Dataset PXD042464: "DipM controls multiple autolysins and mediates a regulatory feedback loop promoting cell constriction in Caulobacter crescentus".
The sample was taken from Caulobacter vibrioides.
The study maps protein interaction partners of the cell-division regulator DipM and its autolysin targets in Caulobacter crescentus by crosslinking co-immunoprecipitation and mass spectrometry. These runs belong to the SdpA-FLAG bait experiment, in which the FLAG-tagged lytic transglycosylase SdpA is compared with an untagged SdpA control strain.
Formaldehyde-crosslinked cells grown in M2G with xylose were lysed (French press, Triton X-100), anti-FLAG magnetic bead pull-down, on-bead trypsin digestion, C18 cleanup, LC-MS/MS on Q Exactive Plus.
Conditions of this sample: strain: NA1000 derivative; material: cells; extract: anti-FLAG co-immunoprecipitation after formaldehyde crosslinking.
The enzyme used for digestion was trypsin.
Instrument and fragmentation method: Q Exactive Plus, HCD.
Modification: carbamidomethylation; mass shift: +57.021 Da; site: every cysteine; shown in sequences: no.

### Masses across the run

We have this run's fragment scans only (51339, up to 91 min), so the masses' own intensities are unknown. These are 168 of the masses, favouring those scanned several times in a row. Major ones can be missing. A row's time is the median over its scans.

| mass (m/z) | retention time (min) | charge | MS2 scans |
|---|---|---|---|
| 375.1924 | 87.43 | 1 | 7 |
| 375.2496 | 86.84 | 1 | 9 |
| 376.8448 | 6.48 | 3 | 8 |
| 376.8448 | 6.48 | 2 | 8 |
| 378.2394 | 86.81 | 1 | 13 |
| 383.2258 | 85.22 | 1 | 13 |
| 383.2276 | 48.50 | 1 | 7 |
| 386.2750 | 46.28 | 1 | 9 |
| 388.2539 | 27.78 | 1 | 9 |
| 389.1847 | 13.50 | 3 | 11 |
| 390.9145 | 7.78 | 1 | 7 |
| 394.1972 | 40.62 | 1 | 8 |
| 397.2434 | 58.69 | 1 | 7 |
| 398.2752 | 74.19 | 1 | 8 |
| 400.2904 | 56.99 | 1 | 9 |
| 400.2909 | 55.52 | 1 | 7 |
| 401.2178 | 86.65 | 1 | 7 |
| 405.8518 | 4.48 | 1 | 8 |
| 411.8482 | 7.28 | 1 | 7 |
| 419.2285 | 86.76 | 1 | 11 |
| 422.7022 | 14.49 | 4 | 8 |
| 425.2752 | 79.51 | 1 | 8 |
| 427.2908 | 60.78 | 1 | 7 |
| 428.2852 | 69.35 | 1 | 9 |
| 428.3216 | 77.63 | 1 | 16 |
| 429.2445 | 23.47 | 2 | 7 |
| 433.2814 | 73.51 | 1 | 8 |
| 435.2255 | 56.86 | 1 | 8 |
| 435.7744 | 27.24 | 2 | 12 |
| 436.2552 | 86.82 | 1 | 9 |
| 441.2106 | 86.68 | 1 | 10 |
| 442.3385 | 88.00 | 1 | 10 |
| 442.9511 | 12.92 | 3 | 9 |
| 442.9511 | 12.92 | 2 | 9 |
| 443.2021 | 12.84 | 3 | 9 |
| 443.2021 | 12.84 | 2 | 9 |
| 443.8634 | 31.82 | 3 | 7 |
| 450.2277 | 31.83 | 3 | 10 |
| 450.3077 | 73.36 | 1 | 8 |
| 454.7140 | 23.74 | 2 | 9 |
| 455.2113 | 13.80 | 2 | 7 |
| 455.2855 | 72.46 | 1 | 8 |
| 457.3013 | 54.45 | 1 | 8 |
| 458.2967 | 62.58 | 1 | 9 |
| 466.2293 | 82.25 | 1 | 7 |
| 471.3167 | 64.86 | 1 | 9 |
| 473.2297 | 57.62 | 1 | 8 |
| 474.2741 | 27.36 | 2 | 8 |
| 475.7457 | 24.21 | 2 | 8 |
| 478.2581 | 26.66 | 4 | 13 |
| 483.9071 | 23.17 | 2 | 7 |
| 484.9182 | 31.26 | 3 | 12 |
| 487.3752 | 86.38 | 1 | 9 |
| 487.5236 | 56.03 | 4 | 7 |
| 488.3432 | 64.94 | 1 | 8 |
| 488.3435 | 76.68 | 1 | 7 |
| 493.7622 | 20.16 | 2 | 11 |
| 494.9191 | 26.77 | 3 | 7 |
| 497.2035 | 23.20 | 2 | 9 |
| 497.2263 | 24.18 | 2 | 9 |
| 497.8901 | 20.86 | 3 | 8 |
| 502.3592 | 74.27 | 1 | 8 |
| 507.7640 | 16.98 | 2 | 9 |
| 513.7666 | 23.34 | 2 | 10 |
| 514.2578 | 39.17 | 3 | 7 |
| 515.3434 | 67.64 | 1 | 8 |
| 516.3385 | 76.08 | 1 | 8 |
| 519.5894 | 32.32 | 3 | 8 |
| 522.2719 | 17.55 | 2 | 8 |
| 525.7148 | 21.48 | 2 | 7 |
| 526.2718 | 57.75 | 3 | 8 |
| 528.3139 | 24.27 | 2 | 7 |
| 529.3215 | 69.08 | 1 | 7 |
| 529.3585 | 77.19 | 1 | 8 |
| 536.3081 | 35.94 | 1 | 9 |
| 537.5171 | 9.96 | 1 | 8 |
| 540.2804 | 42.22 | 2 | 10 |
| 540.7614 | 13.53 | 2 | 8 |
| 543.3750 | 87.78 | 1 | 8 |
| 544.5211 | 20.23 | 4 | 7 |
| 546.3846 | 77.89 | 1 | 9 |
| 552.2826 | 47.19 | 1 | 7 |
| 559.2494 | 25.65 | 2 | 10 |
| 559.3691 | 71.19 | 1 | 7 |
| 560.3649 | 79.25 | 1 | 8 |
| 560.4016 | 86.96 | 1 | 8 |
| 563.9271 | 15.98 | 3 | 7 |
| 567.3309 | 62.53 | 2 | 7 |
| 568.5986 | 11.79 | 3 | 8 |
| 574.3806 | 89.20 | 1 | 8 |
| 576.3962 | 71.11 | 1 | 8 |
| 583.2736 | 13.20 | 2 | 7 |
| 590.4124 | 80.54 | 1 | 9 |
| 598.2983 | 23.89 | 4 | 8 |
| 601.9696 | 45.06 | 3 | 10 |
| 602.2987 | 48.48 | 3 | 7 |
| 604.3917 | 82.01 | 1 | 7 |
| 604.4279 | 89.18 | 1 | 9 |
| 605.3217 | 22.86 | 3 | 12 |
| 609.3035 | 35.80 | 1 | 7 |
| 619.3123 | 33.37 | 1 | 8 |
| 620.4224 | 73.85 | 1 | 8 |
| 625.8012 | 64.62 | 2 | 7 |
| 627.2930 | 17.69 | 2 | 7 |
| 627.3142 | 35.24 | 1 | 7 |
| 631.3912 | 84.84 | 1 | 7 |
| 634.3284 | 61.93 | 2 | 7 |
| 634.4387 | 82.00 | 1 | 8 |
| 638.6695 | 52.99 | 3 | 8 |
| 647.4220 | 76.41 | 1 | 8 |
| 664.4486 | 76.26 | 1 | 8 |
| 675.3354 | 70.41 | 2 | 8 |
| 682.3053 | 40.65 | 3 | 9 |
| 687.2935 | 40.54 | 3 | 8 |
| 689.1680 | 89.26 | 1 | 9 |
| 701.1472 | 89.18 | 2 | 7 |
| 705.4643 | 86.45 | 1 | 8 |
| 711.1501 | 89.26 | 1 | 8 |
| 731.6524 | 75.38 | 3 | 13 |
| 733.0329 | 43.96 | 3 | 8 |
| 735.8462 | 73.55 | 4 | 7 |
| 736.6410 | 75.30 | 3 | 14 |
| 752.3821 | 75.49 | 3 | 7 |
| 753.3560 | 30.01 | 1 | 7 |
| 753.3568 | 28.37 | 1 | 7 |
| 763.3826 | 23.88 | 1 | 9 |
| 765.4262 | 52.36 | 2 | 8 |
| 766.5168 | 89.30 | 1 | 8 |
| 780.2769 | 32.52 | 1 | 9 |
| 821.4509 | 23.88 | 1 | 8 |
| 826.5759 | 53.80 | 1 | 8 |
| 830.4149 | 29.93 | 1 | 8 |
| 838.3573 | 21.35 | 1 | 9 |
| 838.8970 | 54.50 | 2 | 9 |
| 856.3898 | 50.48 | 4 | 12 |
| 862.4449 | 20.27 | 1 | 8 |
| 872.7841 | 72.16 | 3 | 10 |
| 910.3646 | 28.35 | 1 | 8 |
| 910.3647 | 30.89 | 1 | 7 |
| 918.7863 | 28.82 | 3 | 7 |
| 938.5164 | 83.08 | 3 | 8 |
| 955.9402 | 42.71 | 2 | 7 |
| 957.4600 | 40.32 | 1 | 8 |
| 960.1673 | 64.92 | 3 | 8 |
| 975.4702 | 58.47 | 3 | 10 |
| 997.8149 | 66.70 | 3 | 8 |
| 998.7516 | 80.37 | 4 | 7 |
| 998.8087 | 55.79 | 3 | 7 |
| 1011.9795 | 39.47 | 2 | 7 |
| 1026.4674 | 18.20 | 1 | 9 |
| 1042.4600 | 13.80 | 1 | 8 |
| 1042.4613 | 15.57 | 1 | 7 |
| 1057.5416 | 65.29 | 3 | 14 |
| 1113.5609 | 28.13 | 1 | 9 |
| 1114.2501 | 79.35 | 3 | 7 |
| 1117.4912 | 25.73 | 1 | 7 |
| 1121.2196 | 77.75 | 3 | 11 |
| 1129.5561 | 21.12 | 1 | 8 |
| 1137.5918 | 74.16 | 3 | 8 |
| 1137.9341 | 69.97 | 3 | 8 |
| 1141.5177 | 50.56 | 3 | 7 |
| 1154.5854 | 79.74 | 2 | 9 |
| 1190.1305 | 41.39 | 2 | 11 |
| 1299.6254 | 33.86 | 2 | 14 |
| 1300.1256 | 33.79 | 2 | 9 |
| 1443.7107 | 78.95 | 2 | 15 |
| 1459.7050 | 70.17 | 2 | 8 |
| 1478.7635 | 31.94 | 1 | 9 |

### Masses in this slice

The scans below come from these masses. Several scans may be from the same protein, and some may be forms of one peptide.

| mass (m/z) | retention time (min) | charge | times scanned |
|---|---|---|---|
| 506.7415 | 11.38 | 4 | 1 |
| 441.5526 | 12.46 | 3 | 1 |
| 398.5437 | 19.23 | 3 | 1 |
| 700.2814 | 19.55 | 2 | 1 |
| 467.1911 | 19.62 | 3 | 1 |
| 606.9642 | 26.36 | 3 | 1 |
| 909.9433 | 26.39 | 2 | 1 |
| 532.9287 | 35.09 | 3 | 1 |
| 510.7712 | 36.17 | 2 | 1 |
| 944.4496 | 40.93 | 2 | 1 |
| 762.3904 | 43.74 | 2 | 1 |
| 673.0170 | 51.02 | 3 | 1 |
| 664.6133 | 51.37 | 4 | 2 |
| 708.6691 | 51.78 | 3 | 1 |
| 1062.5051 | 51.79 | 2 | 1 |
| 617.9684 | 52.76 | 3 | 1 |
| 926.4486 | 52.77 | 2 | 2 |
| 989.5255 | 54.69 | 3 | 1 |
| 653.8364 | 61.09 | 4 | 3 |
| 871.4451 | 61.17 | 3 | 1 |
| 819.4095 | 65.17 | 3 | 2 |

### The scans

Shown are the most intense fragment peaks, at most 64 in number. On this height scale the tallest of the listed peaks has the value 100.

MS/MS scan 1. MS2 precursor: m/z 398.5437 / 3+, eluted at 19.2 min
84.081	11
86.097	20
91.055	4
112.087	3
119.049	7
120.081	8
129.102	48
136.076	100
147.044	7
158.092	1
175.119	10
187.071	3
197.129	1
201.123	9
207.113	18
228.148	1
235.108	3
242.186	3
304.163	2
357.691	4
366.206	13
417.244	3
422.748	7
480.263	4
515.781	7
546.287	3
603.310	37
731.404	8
Peptide: YADLKGEIER (very high)
Source protein: 3-methyl-2-oxobutanoate hydroxymethyltransferase (panB, B8GVL8)
Marked peaks: 175.119: y1; 304.163: y2; 417.244: y3; 546.287: y4; 603.310: y5; 731.404: y6; 366.206: y6++; 422.748: y7++; 480.263: y8++; 515.781: y9++; 235.108: b2; 158.092: y1-NH3; 357.691: y6-NH3++; 207.113: a2; 187.071: internal-AD; 242.186: internal-LK; 84.081: Imm-K-NH3; 86.097: Imm-L/I; 112.087: Imm-R-NH3; 136.076: Imm-Y

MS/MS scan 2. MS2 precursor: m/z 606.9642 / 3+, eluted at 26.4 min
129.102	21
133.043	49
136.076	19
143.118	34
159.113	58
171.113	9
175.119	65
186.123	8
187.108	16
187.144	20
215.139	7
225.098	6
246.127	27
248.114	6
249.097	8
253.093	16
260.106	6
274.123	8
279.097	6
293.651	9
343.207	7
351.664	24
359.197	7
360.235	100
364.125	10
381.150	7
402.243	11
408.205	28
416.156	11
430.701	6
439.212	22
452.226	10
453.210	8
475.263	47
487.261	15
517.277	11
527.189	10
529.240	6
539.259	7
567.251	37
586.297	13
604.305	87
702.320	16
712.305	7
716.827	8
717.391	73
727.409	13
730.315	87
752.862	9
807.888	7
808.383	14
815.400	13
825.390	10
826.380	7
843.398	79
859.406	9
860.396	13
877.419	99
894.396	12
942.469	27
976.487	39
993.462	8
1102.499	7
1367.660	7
Peptide: SVQHDYIVCLEDGKR (very high)
Source protein: ROS/MUCR transcriptional regulator (CCNA_01418, A0A0H3C7B0)
Marked peaks: 175.119: y1; 360.235: y3; 475.263: y4; 604.305: y5; 717.391: y6; 359.197: y6++; 877.419: y7; 439.212: y7++; 976.487: y8; 1367.660: y11; 752.862: y12++; 187.108: b2; 452.226: b4; 567.251: b5; 730.315: b6; 843.398: b7; 942.469: b8; 1102.499: b9; 343.207: y3-NH3; 586.297: y5-H2O; 293.651: y5-H2O++; 859.406: y7-H2O; 860.396: y7-NH3; 430.701: y7-NH3++; 807.888: y13-H2O++; 808.383: y13-NH3++; 712.305: b6-H2O; 825.390: b7-H2O; 826.380: b7-NH3; 159.113: a2; 539.259: a5; 702.320: a6; 815.400: a7; 186.123: internal-GK; 225.098: internal-HD-CO; 246.127: internal-CL-CO; 253.093: internal-HD; 260.106: internal-VC; 274.123: internal-CL; 279.097: internal-DY; 381.150: internal-QHD; 416.156: internal-HDY; 529.240: internal-HDYI; 133.043: Imm-C(cam); 136.076: Imm-Y

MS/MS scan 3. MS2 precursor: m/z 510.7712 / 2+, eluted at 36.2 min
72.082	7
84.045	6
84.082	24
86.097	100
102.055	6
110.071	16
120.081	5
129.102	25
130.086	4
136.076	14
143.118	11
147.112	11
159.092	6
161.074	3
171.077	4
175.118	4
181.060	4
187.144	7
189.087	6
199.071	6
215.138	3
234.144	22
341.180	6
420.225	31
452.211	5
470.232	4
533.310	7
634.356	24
Peptide: ESGLTIWSK (very high)
Source protein: 3'-phosphoadenosine-5'-phosphosulfate (PAPS) 3'-phosphatase family protein (CCNA_00310, A0A0H3C399)
Marked peaks: 147.112: y1; 234.144: y2; 420.225: y3; 533.310: y4; 634.356: y5; 129.102: y1-H2O; 130.086: y1-NH3; 199.071: b2-H2O; 470.232: b5-H2O; 102.055: a1; 189.087: a2; 187.144: internal-LT-CO; 215.138: internal-LT; 84.045: Imm-E-H2O; 84.082: Imm-K-NH3; 86.097: Imm-L/I; 159.092: Imm-W

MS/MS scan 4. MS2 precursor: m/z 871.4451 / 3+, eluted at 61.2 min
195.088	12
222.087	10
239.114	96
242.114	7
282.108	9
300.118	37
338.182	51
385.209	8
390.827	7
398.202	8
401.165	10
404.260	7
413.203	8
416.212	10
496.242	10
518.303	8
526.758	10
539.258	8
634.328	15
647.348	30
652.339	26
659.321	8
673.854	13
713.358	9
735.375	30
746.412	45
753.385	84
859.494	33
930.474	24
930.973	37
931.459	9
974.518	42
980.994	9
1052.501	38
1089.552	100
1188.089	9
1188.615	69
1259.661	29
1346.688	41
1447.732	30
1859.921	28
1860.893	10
Peptide: THVNSLTPSDITSAVDDIVENTKR (very high)
Source protein: DUF883 domain-containing protein (CCNA_03579, A0A0H3CDR1)
Marked peaks: 404.260: y3; 518.303: y4; 647.348: y5; 746.412: y6; 859.494: y7; 974.518: y8; 1089.552: y9; 1188.615: y10; 1259.661: y11; 1346.688: y12; 673.854: y12++; 1447.732: y13; 1859.921: y17; 930.474: y17++; 980.994: y18++; 239.114: b2; 338.182: b3; 539.258: b5; 652.339: b6; 753.385: b7; 1052.501: b10; 526.758: b10++; 634.328: b6-H2O; 735.375: b7-H2O; 282.108: internal-PSD-H2O; 300.118: internal-PSD; 401.165: internal-TPSD; 413.203: internal-PSDI; 416.212: internal-NSLT; 930.973: y17++ iso1

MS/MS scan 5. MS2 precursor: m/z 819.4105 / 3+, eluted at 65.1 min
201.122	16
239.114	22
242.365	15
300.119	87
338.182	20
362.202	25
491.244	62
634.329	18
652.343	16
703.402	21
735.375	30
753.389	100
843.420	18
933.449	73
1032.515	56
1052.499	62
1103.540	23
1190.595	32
Against scan 4, the neutral mass is about 156.10 Da lighter. Recurring here: that scan's b2, b3, b6, b7 and b10. Shifted by that mass: scan 4's y4 to 362.202 (y3 here), y5 to 491.244 (y4 here), y7 to 703.402 (y6 here), y9 to 933.449 (y8 here), y10 to 1032.515 (y9 here).
Peptide: THVNSLTPSDITSAVDDIVENTK (very high)
Source protein: DUF883 domain-containing protein (CCNA_03579, A0A0H3CDR1)
Marked peaks: 362.202: y3; 491.244: y4; 703.402: y6; 933.449: y8; 1032.515: y9; 1103.540: y10; 1190.595: y11; 239.114: b2; 338.182: b3; 652.343: b6; 753.389: b7; 1052.499: b10; 843.420: y16-H2O++; 634.329: b6-H2O; 735.375: b7-H2O; 201.122: internal-SL; 300.119: internal-PSD

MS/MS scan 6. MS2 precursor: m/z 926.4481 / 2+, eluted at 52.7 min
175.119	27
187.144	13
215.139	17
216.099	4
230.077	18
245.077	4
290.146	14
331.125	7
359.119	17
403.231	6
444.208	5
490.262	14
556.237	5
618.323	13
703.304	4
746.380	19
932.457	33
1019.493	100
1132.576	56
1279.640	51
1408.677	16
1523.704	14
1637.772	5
Peptide: LTNDEFLSWQQSIDR (very high)
Source protein: CtrA inhibitory protein SciP (sciP, A0A0H3C507)
Marked peaks: 175.119: y1; 290.146: y2; 403.231: y3; 490.262: y4; 618.323: y5; 746.380: y6; 932.457: y7; 1019.493: y8; 1132.576: y9; 1279.640: y10; 1408.677: y11; 1523.704: y12; 1637.772: y13; 215.139: b2; 444.208: b4; 187.144: a2; 216.099: internal-TN; 230.077: internal-ND; 245.077: internal-DE; 331.125: internal-TND; 359.119: internal-NDE

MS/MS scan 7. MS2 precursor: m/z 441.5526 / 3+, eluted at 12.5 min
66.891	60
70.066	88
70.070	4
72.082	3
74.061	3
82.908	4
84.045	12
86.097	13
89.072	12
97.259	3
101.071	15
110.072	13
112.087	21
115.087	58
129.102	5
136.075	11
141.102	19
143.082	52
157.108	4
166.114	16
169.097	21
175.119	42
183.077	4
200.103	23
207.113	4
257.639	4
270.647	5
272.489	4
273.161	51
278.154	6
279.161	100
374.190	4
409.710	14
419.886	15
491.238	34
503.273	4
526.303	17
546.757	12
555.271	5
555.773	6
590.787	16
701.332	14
Peptide: AAAQYASDVRDR (very high)
Source protein: 3-methyl-2-oxobutanoate hydroxymethyltransferase (panB, B8GVL8)
Marked peaks: 175.119: y1; 273.161: y4++; 374.190: y6++; 409.710: y7++; 491.238: y8++; 555.271: y9++; 590.787: y10++; 143.082: b2; 157.108: y1-H2O; 546.757: y9-NH3++; 115.087: a2; 72.082: Imm-V; 84.045: Imm-Q-NH3; 101.071: Imm-Q; 112.087: Imm-R-NH3; 136.075: Imm-Y; 555.773: y9++ iso1

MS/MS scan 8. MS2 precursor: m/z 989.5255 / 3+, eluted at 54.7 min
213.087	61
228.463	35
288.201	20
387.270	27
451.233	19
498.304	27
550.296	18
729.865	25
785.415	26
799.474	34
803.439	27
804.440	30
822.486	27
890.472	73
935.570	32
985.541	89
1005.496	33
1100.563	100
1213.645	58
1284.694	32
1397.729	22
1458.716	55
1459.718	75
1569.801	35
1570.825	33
Peptide: ALAKNPNLIFADEPTSALDGENGQIVIR (high)
Source protein: ABC transporter ATP-binding protein (CCNA_02173, A0A0H3C9Q6)
Marked peaks: 288.201: y2; 387.270: y3; 799.474: y7; 985.541: y9; 1100.563: y10; 1213.645: y11; 1284.694: y12; 1569.801: y15; 785.415: y15++; 498.304: b5; 822.486: b8; 935.570: b9; 1397.729: b13

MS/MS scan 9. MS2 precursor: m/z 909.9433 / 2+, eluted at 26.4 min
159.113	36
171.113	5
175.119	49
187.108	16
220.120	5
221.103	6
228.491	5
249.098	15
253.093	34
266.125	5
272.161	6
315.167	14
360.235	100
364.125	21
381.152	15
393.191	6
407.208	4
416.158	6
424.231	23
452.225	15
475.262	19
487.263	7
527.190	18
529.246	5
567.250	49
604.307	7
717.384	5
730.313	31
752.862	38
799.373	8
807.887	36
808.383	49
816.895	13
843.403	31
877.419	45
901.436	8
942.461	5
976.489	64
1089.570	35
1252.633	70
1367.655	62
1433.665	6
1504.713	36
The same neutral mass as scan 2, at another charge and at about the same time. Shared peaks include that scan's y3, y4, y5, y6, y7, y8, y11 and y12++.
Peptide: SVQHDYIVCLEDGKR (very high)
Source protein: ROS/MUCR transcriptional regulator (CCNA_01418, A0A0H3C7B0)
Marked peaks: 175.119: y1; 360.235: y3; 475.262: y4; 604.307: y5; 717.384: y6; 877.419: y7; 976.489: y8; 1089.570: y9; 1252.633: y10; 1367.655: y11; 1504.713: y12; 752.862: y12++; 816.895: y13++; 187.108: b2; 315.167: b3; 452.225: b4; 567.250: b5; 730.313: b6; 843.403: b7; 942.461: b8; 807.887: y13-H2O++; 808.383: y13-NH3++; 159.113: a2; 424.231: a4; 901.436: prec-NH3++; 253.093: internal-HD; 266.125: internal-QH; 381.152: internal-QHD; 416.158: internal-HDY

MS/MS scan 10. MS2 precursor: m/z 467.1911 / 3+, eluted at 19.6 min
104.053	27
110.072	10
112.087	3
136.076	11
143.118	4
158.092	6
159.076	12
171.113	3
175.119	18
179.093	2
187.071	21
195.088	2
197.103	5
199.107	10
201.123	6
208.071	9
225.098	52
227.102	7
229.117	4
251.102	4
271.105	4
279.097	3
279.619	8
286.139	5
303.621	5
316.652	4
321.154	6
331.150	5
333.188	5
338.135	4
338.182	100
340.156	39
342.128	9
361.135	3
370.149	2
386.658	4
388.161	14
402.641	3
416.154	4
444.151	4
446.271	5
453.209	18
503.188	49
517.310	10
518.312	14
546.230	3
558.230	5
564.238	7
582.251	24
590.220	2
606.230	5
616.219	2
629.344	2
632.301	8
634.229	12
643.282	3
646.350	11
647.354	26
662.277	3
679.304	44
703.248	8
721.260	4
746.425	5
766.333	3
Peptide: SHYDMSPEDYR (very high)
Source protein: ROS/MUCR transcriptional regulator (CCNA_01418, A0A0H3C7B0)
Marked peaks: 175.119: y1; 338.182: y2; 453.209: y3; 582.251: y4; 679.304: y5; 340.156: y5++; 766.333: y6; 225.098: b2; 388.161: b3; 503.188: b4; 634.229: b5; 721.260: b6; 361.135: b6++; 158.092: y1-NH3; 321.154: y2-NH3; 564.238: y4-H2O; 662.277: y5-NH3; 331.150: y5-H2O++; 370.149: b3-H2O; 616.219: b5-H2O; 703.248: b6-H2O; 197.103: a2; 606.230: a5; 199.107: internal-PE-CO; 227.102: internal-PE; 251.102: internal-YD-CO; 279.097: internal-YD; 342.128: internal-PED; 416.154: internal-HYD; 104.053: Imm-M; 110.072: Imm-H; 112.087: Imm-R-NH3; 136.076: Imm-Y
Looks chimeric with: DAVEAISAR (2+, m/z 466.25): 187.071: b2; 286.139: b3; 333.188: y3; 446.271: y4; 517.310: y5; 646.350: y6

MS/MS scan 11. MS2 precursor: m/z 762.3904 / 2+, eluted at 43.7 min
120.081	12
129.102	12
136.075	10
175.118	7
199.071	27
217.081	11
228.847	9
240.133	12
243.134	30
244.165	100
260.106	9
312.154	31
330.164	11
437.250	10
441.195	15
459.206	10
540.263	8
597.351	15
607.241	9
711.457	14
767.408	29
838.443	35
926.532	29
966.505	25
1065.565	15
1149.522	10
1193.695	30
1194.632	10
Peptide: ESLEVQAGFYGVPK (very high)
Source protein: ABC transporter ATP-binding protein (CCNA_00188, A0A0H3C4N4)
Marked peaks: 244.165: y2; 767.408: y7; 838.443: y8; 966.505: y9; 1065.565: y10; 217.081: b2; 330.164: b3; 459.206: b4; 129.102: y1-H2O; 199.071: b2-H2O; 312.154: b3-H2O; 441.195: b4-H2O; 540.263: b5-H2O; 243.134: internal-LE; 120.081: Imm-F; 136.075: Imm-Y

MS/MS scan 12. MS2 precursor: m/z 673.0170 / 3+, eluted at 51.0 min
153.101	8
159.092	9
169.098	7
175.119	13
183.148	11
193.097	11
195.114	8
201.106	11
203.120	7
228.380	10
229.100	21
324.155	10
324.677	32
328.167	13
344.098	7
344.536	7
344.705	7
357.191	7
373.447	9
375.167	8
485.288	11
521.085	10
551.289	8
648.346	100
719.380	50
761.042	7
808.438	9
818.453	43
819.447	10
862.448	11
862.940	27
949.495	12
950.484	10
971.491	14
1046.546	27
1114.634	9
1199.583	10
Peptide: KWGLPPEYPMVAPAYAAR (very high)
Source protein: ROS/MUCR transcriptional regulator (CCNA_01418, A0A0H3C7B0)
Marked peaks: 175.119: y1; 551.289: y5; 648.346: y6; 324.677: y6++; 719.380: y7; 818.453: y8; 949.495: y9; 1046.546: y10; 485.288: b4; 808.438: b7; 971.491: b8; 1199.583: b10; 169.098: internal-AP; 195.114: internal-PP; 201.106: internal-PM-CO; 229.100: internal-PM; 324.155: internal-PPE; 328.167: internal-PMV; 357.191: internal-WGL; 159.092: Imm-W

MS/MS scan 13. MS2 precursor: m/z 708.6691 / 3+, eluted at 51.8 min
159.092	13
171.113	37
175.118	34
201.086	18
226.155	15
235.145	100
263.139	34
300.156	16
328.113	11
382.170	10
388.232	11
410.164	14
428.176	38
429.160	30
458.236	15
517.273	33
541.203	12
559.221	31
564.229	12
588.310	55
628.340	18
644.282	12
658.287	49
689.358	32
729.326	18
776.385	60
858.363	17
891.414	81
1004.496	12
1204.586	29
Peptide: YVPGGTDMVAELDSTAENVR (very high)
Source protein: D-cysteine desulfhydrase (CCNA_02112, A0A0H3CB47)
Marked peaks: 175.118: y1; 388.232: y3; 517.273: y4; 588.310: y5; 689.358: y6; 776.385: y7; 891.414: y8; 1004.496: y9; 1204.586: y11; 263.139: b2; 235.145: a2; 171.113: internal-VA; 201.086: internal-AE; 300.156: internal-VAE; 428.176: internal-PGGTD; 559.221: internal-PGGTDM

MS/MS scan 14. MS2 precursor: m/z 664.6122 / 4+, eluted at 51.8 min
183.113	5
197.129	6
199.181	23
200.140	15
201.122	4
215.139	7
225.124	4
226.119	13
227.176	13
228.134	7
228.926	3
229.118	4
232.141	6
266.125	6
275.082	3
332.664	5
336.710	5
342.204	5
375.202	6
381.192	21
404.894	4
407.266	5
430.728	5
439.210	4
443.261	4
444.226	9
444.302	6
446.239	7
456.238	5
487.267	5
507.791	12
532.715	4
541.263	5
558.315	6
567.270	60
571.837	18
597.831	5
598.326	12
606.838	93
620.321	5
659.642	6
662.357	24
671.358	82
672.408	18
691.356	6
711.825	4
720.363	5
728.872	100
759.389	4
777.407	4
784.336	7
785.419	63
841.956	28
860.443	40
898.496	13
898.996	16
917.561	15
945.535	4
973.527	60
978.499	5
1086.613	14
Peptide: AMVHQPPVLILDEPTAGVDVELRR (very high)
Source protein: ABC transporter ATP-binding protein (CCNA_00188, A0A0H3C4N4)
Marked peaks: 444.302: y3; 672.408: y5; 336.710: y5++; 507.791: y9++; 558.315: y10++; 606.838: y11++; 404.894: y11+++; 671.358: y12++; 728.872: y13++; 785.419: y14++; 841.956: y15++; 898.496: y16++; 439.210: b4; 567.270: b5; 332.664: b6++; 381.192: b7++; 860.443: b8; 430.728: b8++; 973.527: b9; 487.267: b9++; 1086.613: b10; 597.831: y11-H2O++; 598.326: y11-NH3++; 662.357: y12-H2O++; 720.363: y13-NH3++; 945.535: a9; 197.129: internal-PV; 199.181: internal-LI-CO; 201.122: internal-LD-CO; 226.119: internal-QP; 227.176: internal-LI; 228.134: internal-AGV; 229.118: internal-LD; 266.125: internal-HQ; 342.204: internal-ILD; 407.266: internal-PPVL; 541.263: internal-PTAGVD; 898.996: y16++ iso1

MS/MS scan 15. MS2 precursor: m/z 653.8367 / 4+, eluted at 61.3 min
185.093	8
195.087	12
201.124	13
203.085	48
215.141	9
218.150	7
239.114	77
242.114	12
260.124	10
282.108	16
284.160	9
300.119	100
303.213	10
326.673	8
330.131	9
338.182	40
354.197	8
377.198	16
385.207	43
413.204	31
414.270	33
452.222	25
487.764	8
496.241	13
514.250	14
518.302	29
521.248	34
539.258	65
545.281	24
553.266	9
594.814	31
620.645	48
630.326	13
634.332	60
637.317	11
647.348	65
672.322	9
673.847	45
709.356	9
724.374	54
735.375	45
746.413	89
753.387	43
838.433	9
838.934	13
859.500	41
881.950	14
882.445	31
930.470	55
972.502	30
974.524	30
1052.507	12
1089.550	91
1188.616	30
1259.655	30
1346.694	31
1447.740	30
Same neutral mass as scan 4, in a different charge state and at about the same time. Recurring here: that scan's y8, y9, y10, y11, y12, y12++, y13 and y17++.
Peptide: THVNSLTPSDITSAVDDIVENTKR (very high)
Source protein: DUF883 domain-containing protein (CCNA_03579, A0A0H3CDR1)
Marked peaks: 303.213: y2; 518.302: y4; 647.348: y5; 746.413: y6; 859.500: y7; 974.524: y8; 487.764: y8++; 1089.550: y9; 545.281: y9++; 1188.616: y10; 594.814: y10++; 1259.655: y11; 630.326: y11++; 1346.694: y12; 673.847: y12++; 1447.740: y13; 724.374: y13++; 838.433: y15++; 881.950: y16++; 930.470: y17++; 620.645: y17+++; 239.114: b2; 338.182: b3; 452.222: b4; 539.258: b5; 326.673: b6++; 753.387: b7; 377.198: b7++; 1052.507: b10; 521.248: b5-H2O; 634.332: b6-H2O; 735.375: b7-H2O; 185.093: internal-PS; 201.124: internal-SL; 242.114: internal-TSA-H2O; 260.124: internal-TSA; 282.108: internal-PSD-H2O; 300.119: internal-PSD; 330.131: internal-VDD; 413.204: internal-PSDI; 514.250: internal-PSDIT; 838.934: y15++ iso1

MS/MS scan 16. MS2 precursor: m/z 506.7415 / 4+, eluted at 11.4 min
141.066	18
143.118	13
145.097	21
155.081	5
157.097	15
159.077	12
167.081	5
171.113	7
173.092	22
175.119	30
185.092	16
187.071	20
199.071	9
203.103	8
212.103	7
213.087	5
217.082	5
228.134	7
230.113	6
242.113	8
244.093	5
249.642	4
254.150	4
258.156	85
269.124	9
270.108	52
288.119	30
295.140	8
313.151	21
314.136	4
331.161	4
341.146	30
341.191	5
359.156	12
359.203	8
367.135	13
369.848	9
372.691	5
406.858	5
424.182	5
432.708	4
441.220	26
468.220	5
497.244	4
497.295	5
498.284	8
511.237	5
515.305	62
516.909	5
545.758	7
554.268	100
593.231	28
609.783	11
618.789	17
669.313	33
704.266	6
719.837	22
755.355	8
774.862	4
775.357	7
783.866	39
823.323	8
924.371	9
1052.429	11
Peptide: ADTAVGATTEPEHGGDPSRR (very high)
Source protein: Ubiquinol-cytochrome c reductase iron-sulfur subunit (CCNA_00505, A0A0H3C5K1)
Marked peaks: 175.119: y1; 515.305: y4; 258.156: y4++; 372.691: y7++; 441.220: y8++; 554.268: y10++; 369.848: y10+++; 618.789: y11++; 719.837: y13++; 755.355: y14++; 783.866: y15++; 187.071: b2; 288.119: b3; 359.156: b4; 497.295: y4-H2O; 249.642: y4-NH3++; 432.708: y8-NH3++; 545.758: y10-NH3++; 609.783: y11-H2O++; 774.862: y15-H2O++; 775.357: y15-NH3++; 270.108: b3-H2O; 341.146: b4-H2O; 159.077: a2; 331.161: a4; 143.118: internal-AV-CO; 145.097: internal-TA-CO; 155.081: internal-TA-H2O; 157.097: internal-VG; 167.081: internal-PS-H2O; 171.113: internal-AV; 173.092: internal-TA; 185.092: internal-PS; 199.071: internal-DT-H2O; 203.103: internal-TT; 212.103: internal-GAT-H2O; 213.087: internal-DP; 217.082: internal-DT; 228.134: internal-AVG; 230.113: internal-GAT; 341.191: internal-PSR; 367.135: internal-HGGD; 593.231: internal-PEHGGD

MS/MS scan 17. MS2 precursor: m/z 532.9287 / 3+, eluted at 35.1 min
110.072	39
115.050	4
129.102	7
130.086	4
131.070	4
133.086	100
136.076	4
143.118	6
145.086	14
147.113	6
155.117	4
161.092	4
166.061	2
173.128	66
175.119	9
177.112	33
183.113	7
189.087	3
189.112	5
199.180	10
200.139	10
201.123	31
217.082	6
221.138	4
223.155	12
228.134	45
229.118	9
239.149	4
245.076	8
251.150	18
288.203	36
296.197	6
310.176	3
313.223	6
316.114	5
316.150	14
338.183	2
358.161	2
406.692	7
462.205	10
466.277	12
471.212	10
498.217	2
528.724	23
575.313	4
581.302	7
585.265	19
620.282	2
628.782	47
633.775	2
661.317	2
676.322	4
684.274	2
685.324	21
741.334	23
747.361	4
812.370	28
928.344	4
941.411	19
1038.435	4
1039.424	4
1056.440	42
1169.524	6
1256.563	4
Peptide: GGLLSLDEACDRYK (very high)
Source protein: CtrA inhibitory protein SciP (sciP, A0A0H3C507)
Marked peaks: 147.113: y1; 310.176: y2; 466.277: y3; 581.302: y4; 741.334: y5; 812.370: y6; 406.692: y6++; 941.411: y7; 471.212: y7++; 1056.440: y8; 528.724: y8++; 1169.524: y9; 585.265: y9++; 1256.563: y10; 628.782: y10++; 685.324: y11++; 115.050: b2; 228.134: b3; 129.102: y1-H2O; 130.086: y1-NH3; 462.205: y7-H2O++; 1038.435: y8-H2O; 1039.424: y8-NH3; 676.322: y11-H2O++; 200.139: a3; 173.128: internal-LS-CO; 183.113: internal-LS-H2O; 201.123: internal-LS; 217.082: internal-DE-CO; 229.118: internal-LD; 245.076: internal-DE; 316.114: internal-DEA; 316.150: internal-SLD; 358.161: internal-LDE; 136.076: Imm-Y

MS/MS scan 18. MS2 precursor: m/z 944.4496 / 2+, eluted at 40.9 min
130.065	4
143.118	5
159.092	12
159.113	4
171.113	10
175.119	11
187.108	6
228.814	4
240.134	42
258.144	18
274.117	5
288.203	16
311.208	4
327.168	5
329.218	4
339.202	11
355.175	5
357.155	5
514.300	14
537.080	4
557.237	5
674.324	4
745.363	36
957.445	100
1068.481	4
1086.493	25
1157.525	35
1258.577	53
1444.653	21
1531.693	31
Peptide: VASVSWTAEPDACPELR (very high)
Source protein: DUF4440 domain-containing protein (CCNA_00121, A0A0H3C2T4)
Marked peaks: 175.119: y1; 288.203: y2; 514.300: y4; 674.324: y5; 745.363: y6; 957.445: y8; 1086.493: y9; 1157.525: y10; 1258.577: y11; 1444.653: y12; 1531.693: y13; 171.113: b2; 258.144: b3; 1068.481: y9-H2O; 240.134: b3-H2O; 339.202: b4-H2O; 143.118: a2; 159.113: internal-SV-CO; 187.108: internal-SV; 274.117: internal-SW; 159.092: Imm-W

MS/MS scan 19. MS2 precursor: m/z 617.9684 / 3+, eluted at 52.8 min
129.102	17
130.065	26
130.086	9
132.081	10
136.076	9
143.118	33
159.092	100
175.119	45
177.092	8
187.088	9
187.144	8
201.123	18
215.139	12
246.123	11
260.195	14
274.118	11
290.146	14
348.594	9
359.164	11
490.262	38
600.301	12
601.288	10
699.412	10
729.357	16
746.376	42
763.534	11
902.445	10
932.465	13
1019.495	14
Same neutral mass as scan 6, at another charge and at about the same time. Shared peaks include scan 6's b2, y1, y2, y4, y6, y7 and y8.
Peptide: LTNDEFLSWQQSIDR (very high)
Source protein: CtrA inhibitory protein SciP (sciP, A0A0H3C507)
Marked peaks: 175.119: y1; 290.146: y2; 490.262: y4; 746.376: y6; 932.465: y7; 1019.495: y8; 215.139: b2; 601.288: y5-NH3; 729.357: y6-NH3; 187.144: a2; 201.123: internal-LS; 246.123: internal-SW-CO; 274.118: internal-SW; 159.092: Imm-W

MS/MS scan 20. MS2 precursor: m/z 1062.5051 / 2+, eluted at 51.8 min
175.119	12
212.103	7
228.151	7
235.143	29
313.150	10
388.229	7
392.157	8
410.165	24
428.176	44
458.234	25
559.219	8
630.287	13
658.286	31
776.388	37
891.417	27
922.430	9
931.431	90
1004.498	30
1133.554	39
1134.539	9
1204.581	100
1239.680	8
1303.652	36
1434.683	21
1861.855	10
The same neutral mass as scan 13, at another charge and at about the same time. Recurring here: scan 13's y1, y3, y7, y8, y9 and y11.
Peptide: YVPGGTDMVAELDSTAENVR (very high)
Source protein: D-cysteine desulfhydrase (CCNA_02112, A0A0H3CB47)
Marked peaks: 175.119: y1; 388.229: y3; 776.388: y7; 891.417: y8; 1004.498: y9; 1133.554: y10; 1204.581: y11; 1303.652: y12; 1434.683: y13; 1861.855: y18; 931.431: y18++; 922.430: y18-H2O++; 235.143: a2; 212.103: internal-PGG; 313.150: internal-PGGT; 428.176: internal-PGGTD; 559.219: internal-PGGTDM

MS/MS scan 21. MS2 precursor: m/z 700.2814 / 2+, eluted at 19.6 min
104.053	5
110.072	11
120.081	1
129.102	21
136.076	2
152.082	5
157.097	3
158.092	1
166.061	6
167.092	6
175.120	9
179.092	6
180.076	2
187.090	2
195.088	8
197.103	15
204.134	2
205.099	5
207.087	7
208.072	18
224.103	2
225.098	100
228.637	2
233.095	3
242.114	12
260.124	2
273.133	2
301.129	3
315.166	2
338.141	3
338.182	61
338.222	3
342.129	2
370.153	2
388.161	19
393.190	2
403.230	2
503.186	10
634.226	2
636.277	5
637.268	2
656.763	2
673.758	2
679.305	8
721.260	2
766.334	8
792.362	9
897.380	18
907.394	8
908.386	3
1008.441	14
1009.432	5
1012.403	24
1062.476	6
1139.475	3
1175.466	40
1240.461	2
Same neutral mass as scan 10, at another charge and at about the same time. Shared peaks include scan 10's b3, b4, b5, b6, y1, y2, y5 and y6.
Peptide: SHYDMSPEDYR (very high)
Source protein: ROS/MUCR transcriptional regulator (CCNA_01418, A0A0H3C7B0)
Marked peaks: 175.120: y1; 338.182: y2; 679.305: y5; 766.334: y6; 897.380: y7; 1012.403: y8; 1175.466: y9; 656.763: y10++; 225.098: b2; 388.161: b3; 503.186: b4; 634.226: b5; 721.260: b6; 158.092: y1-NH3; 207.087: b2-H2O; 370.153: b3-H2O; 197.103: a2; 273.133: internal-HY-CO; 301.129: internal-HY; 342.129: internal-PED; 104.053: Imm-M; 110.072: Imm-H; 136.076: Imm-Y

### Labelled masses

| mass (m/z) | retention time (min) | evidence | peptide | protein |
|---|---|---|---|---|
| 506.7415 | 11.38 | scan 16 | ADTAVGATTEPEHGGDPSRR | Ubiquinol-cytochrome c reductase iron-sulfur subunit (A0A0H3C5K1) |
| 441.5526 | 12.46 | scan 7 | AAAQYASDVRDR | panB |
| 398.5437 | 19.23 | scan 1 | YADLKGEIER | panB |
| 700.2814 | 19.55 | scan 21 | SHYDMSPEDYR | ROS/MUCR transcriptional regulator (A0A0H3C7B0) |
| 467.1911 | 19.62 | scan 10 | SHYDMSPEDYR | ROS/MUCR transcriptional regulator (A0A0H3C7B0) |
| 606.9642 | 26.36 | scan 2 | SVQHDYIVCLEDGKR | ROS/MUCR transcriptional regulator (A0A0H3C7B0) |
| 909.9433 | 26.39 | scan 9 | SVQHDYIVCLEDGKR | ROS/MUCR transcriptional regulator (A0A0H3C7B0) |
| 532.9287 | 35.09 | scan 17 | GGLLSLDEACDRYK | sciP |
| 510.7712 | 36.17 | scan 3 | ESGLTIWSK | 3'-phosphoadenosine-5'-phosphosulfate (PAPS) 3'-phosphatase family protein (A0A0H3C399) |
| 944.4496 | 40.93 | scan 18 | VASVSWTAEPDACPELR | DUF4440 domain-containing protein (A0A0H3C2T4) |
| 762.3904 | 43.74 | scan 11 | ESLEVQAGFYGVPK | ABC transporter ATP-binding protein (A0A0H3C4N4) |
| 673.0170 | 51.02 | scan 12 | KWGLPPEYPMVAPAYAAR | ROS/MUCR transcriptional regulator (A0A0H3C7B0) |
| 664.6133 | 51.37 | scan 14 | AMVHQPPVLILDEPTAGVDVELRR | ABC transporter ATP-binding protein (A0A0H3C4N4) |
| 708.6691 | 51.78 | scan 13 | YVPGGTDMVAELDSTAENVR | D-cysteine desulfhydrase (A0A0H3CB47) |
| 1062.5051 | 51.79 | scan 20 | YVPGGTDMVAELDSTAENVR | D-cysteine desulfhydrase (A0A0H3CB47) |
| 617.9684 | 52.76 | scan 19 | LTNDEFLSWQQSIDR | sciP |
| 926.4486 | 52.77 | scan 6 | LTNDEFLSWQQSIDR | sciP |
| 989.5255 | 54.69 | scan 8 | ALAKNPNLIFADEPTSALDGENGQIVIR | ABC transporter ATP-binding protein (A0A0H3C9Q6) |
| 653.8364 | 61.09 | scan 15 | THVNSLTPSDITSAVDDIVENTKR | DUF883 domain-containing protein (A0A0H3CDR1) |
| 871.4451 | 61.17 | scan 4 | THVNSLTPSDITSAVDDIVENTKR | DUF883 domain-containing protein (A0A0H3CDR1) |
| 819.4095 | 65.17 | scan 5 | THVNSLTPSDITSAVDDIVENTK | DUF883 domain-containing protein (A0A0H3CDR1) |

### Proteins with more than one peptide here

- Scans 1 and 7: 2 peptides of 3-methyl-2-oxobutanoate hydroxymethyltransferase (panB, B8GVL8). These scans cover residues 240-261 of its 275 residues.
- Scans 2, 9, 10, 12 and 21: 3 peptides of ROS/MUCR transcriptional regulator (CCNA_01418, A0A0H3C7B0). These scans cover residues 77-91, 101-111 and 113-130 of its 148 residues.
- Scans 4, 5 and 15: 2 peptides of DUF883 domain-containing protein (CCNA_03579, A0A0H3CDR1). These scans cover residues 2-25 of its 102 residues.
- Scans 6, 17 and 19: 2 peptides of CtrA inhibitory protein SciP (sciP, A0A0H3C507). These scans cover residues 50-78 of its 93 residues.
- Scans 11 and 14: 2 peptides of ABC transporter ATP-binding protein (CCNA_00188, A0A0H3C4N4). These scans cover residues 105-118 and 156-179 of its 320 residues.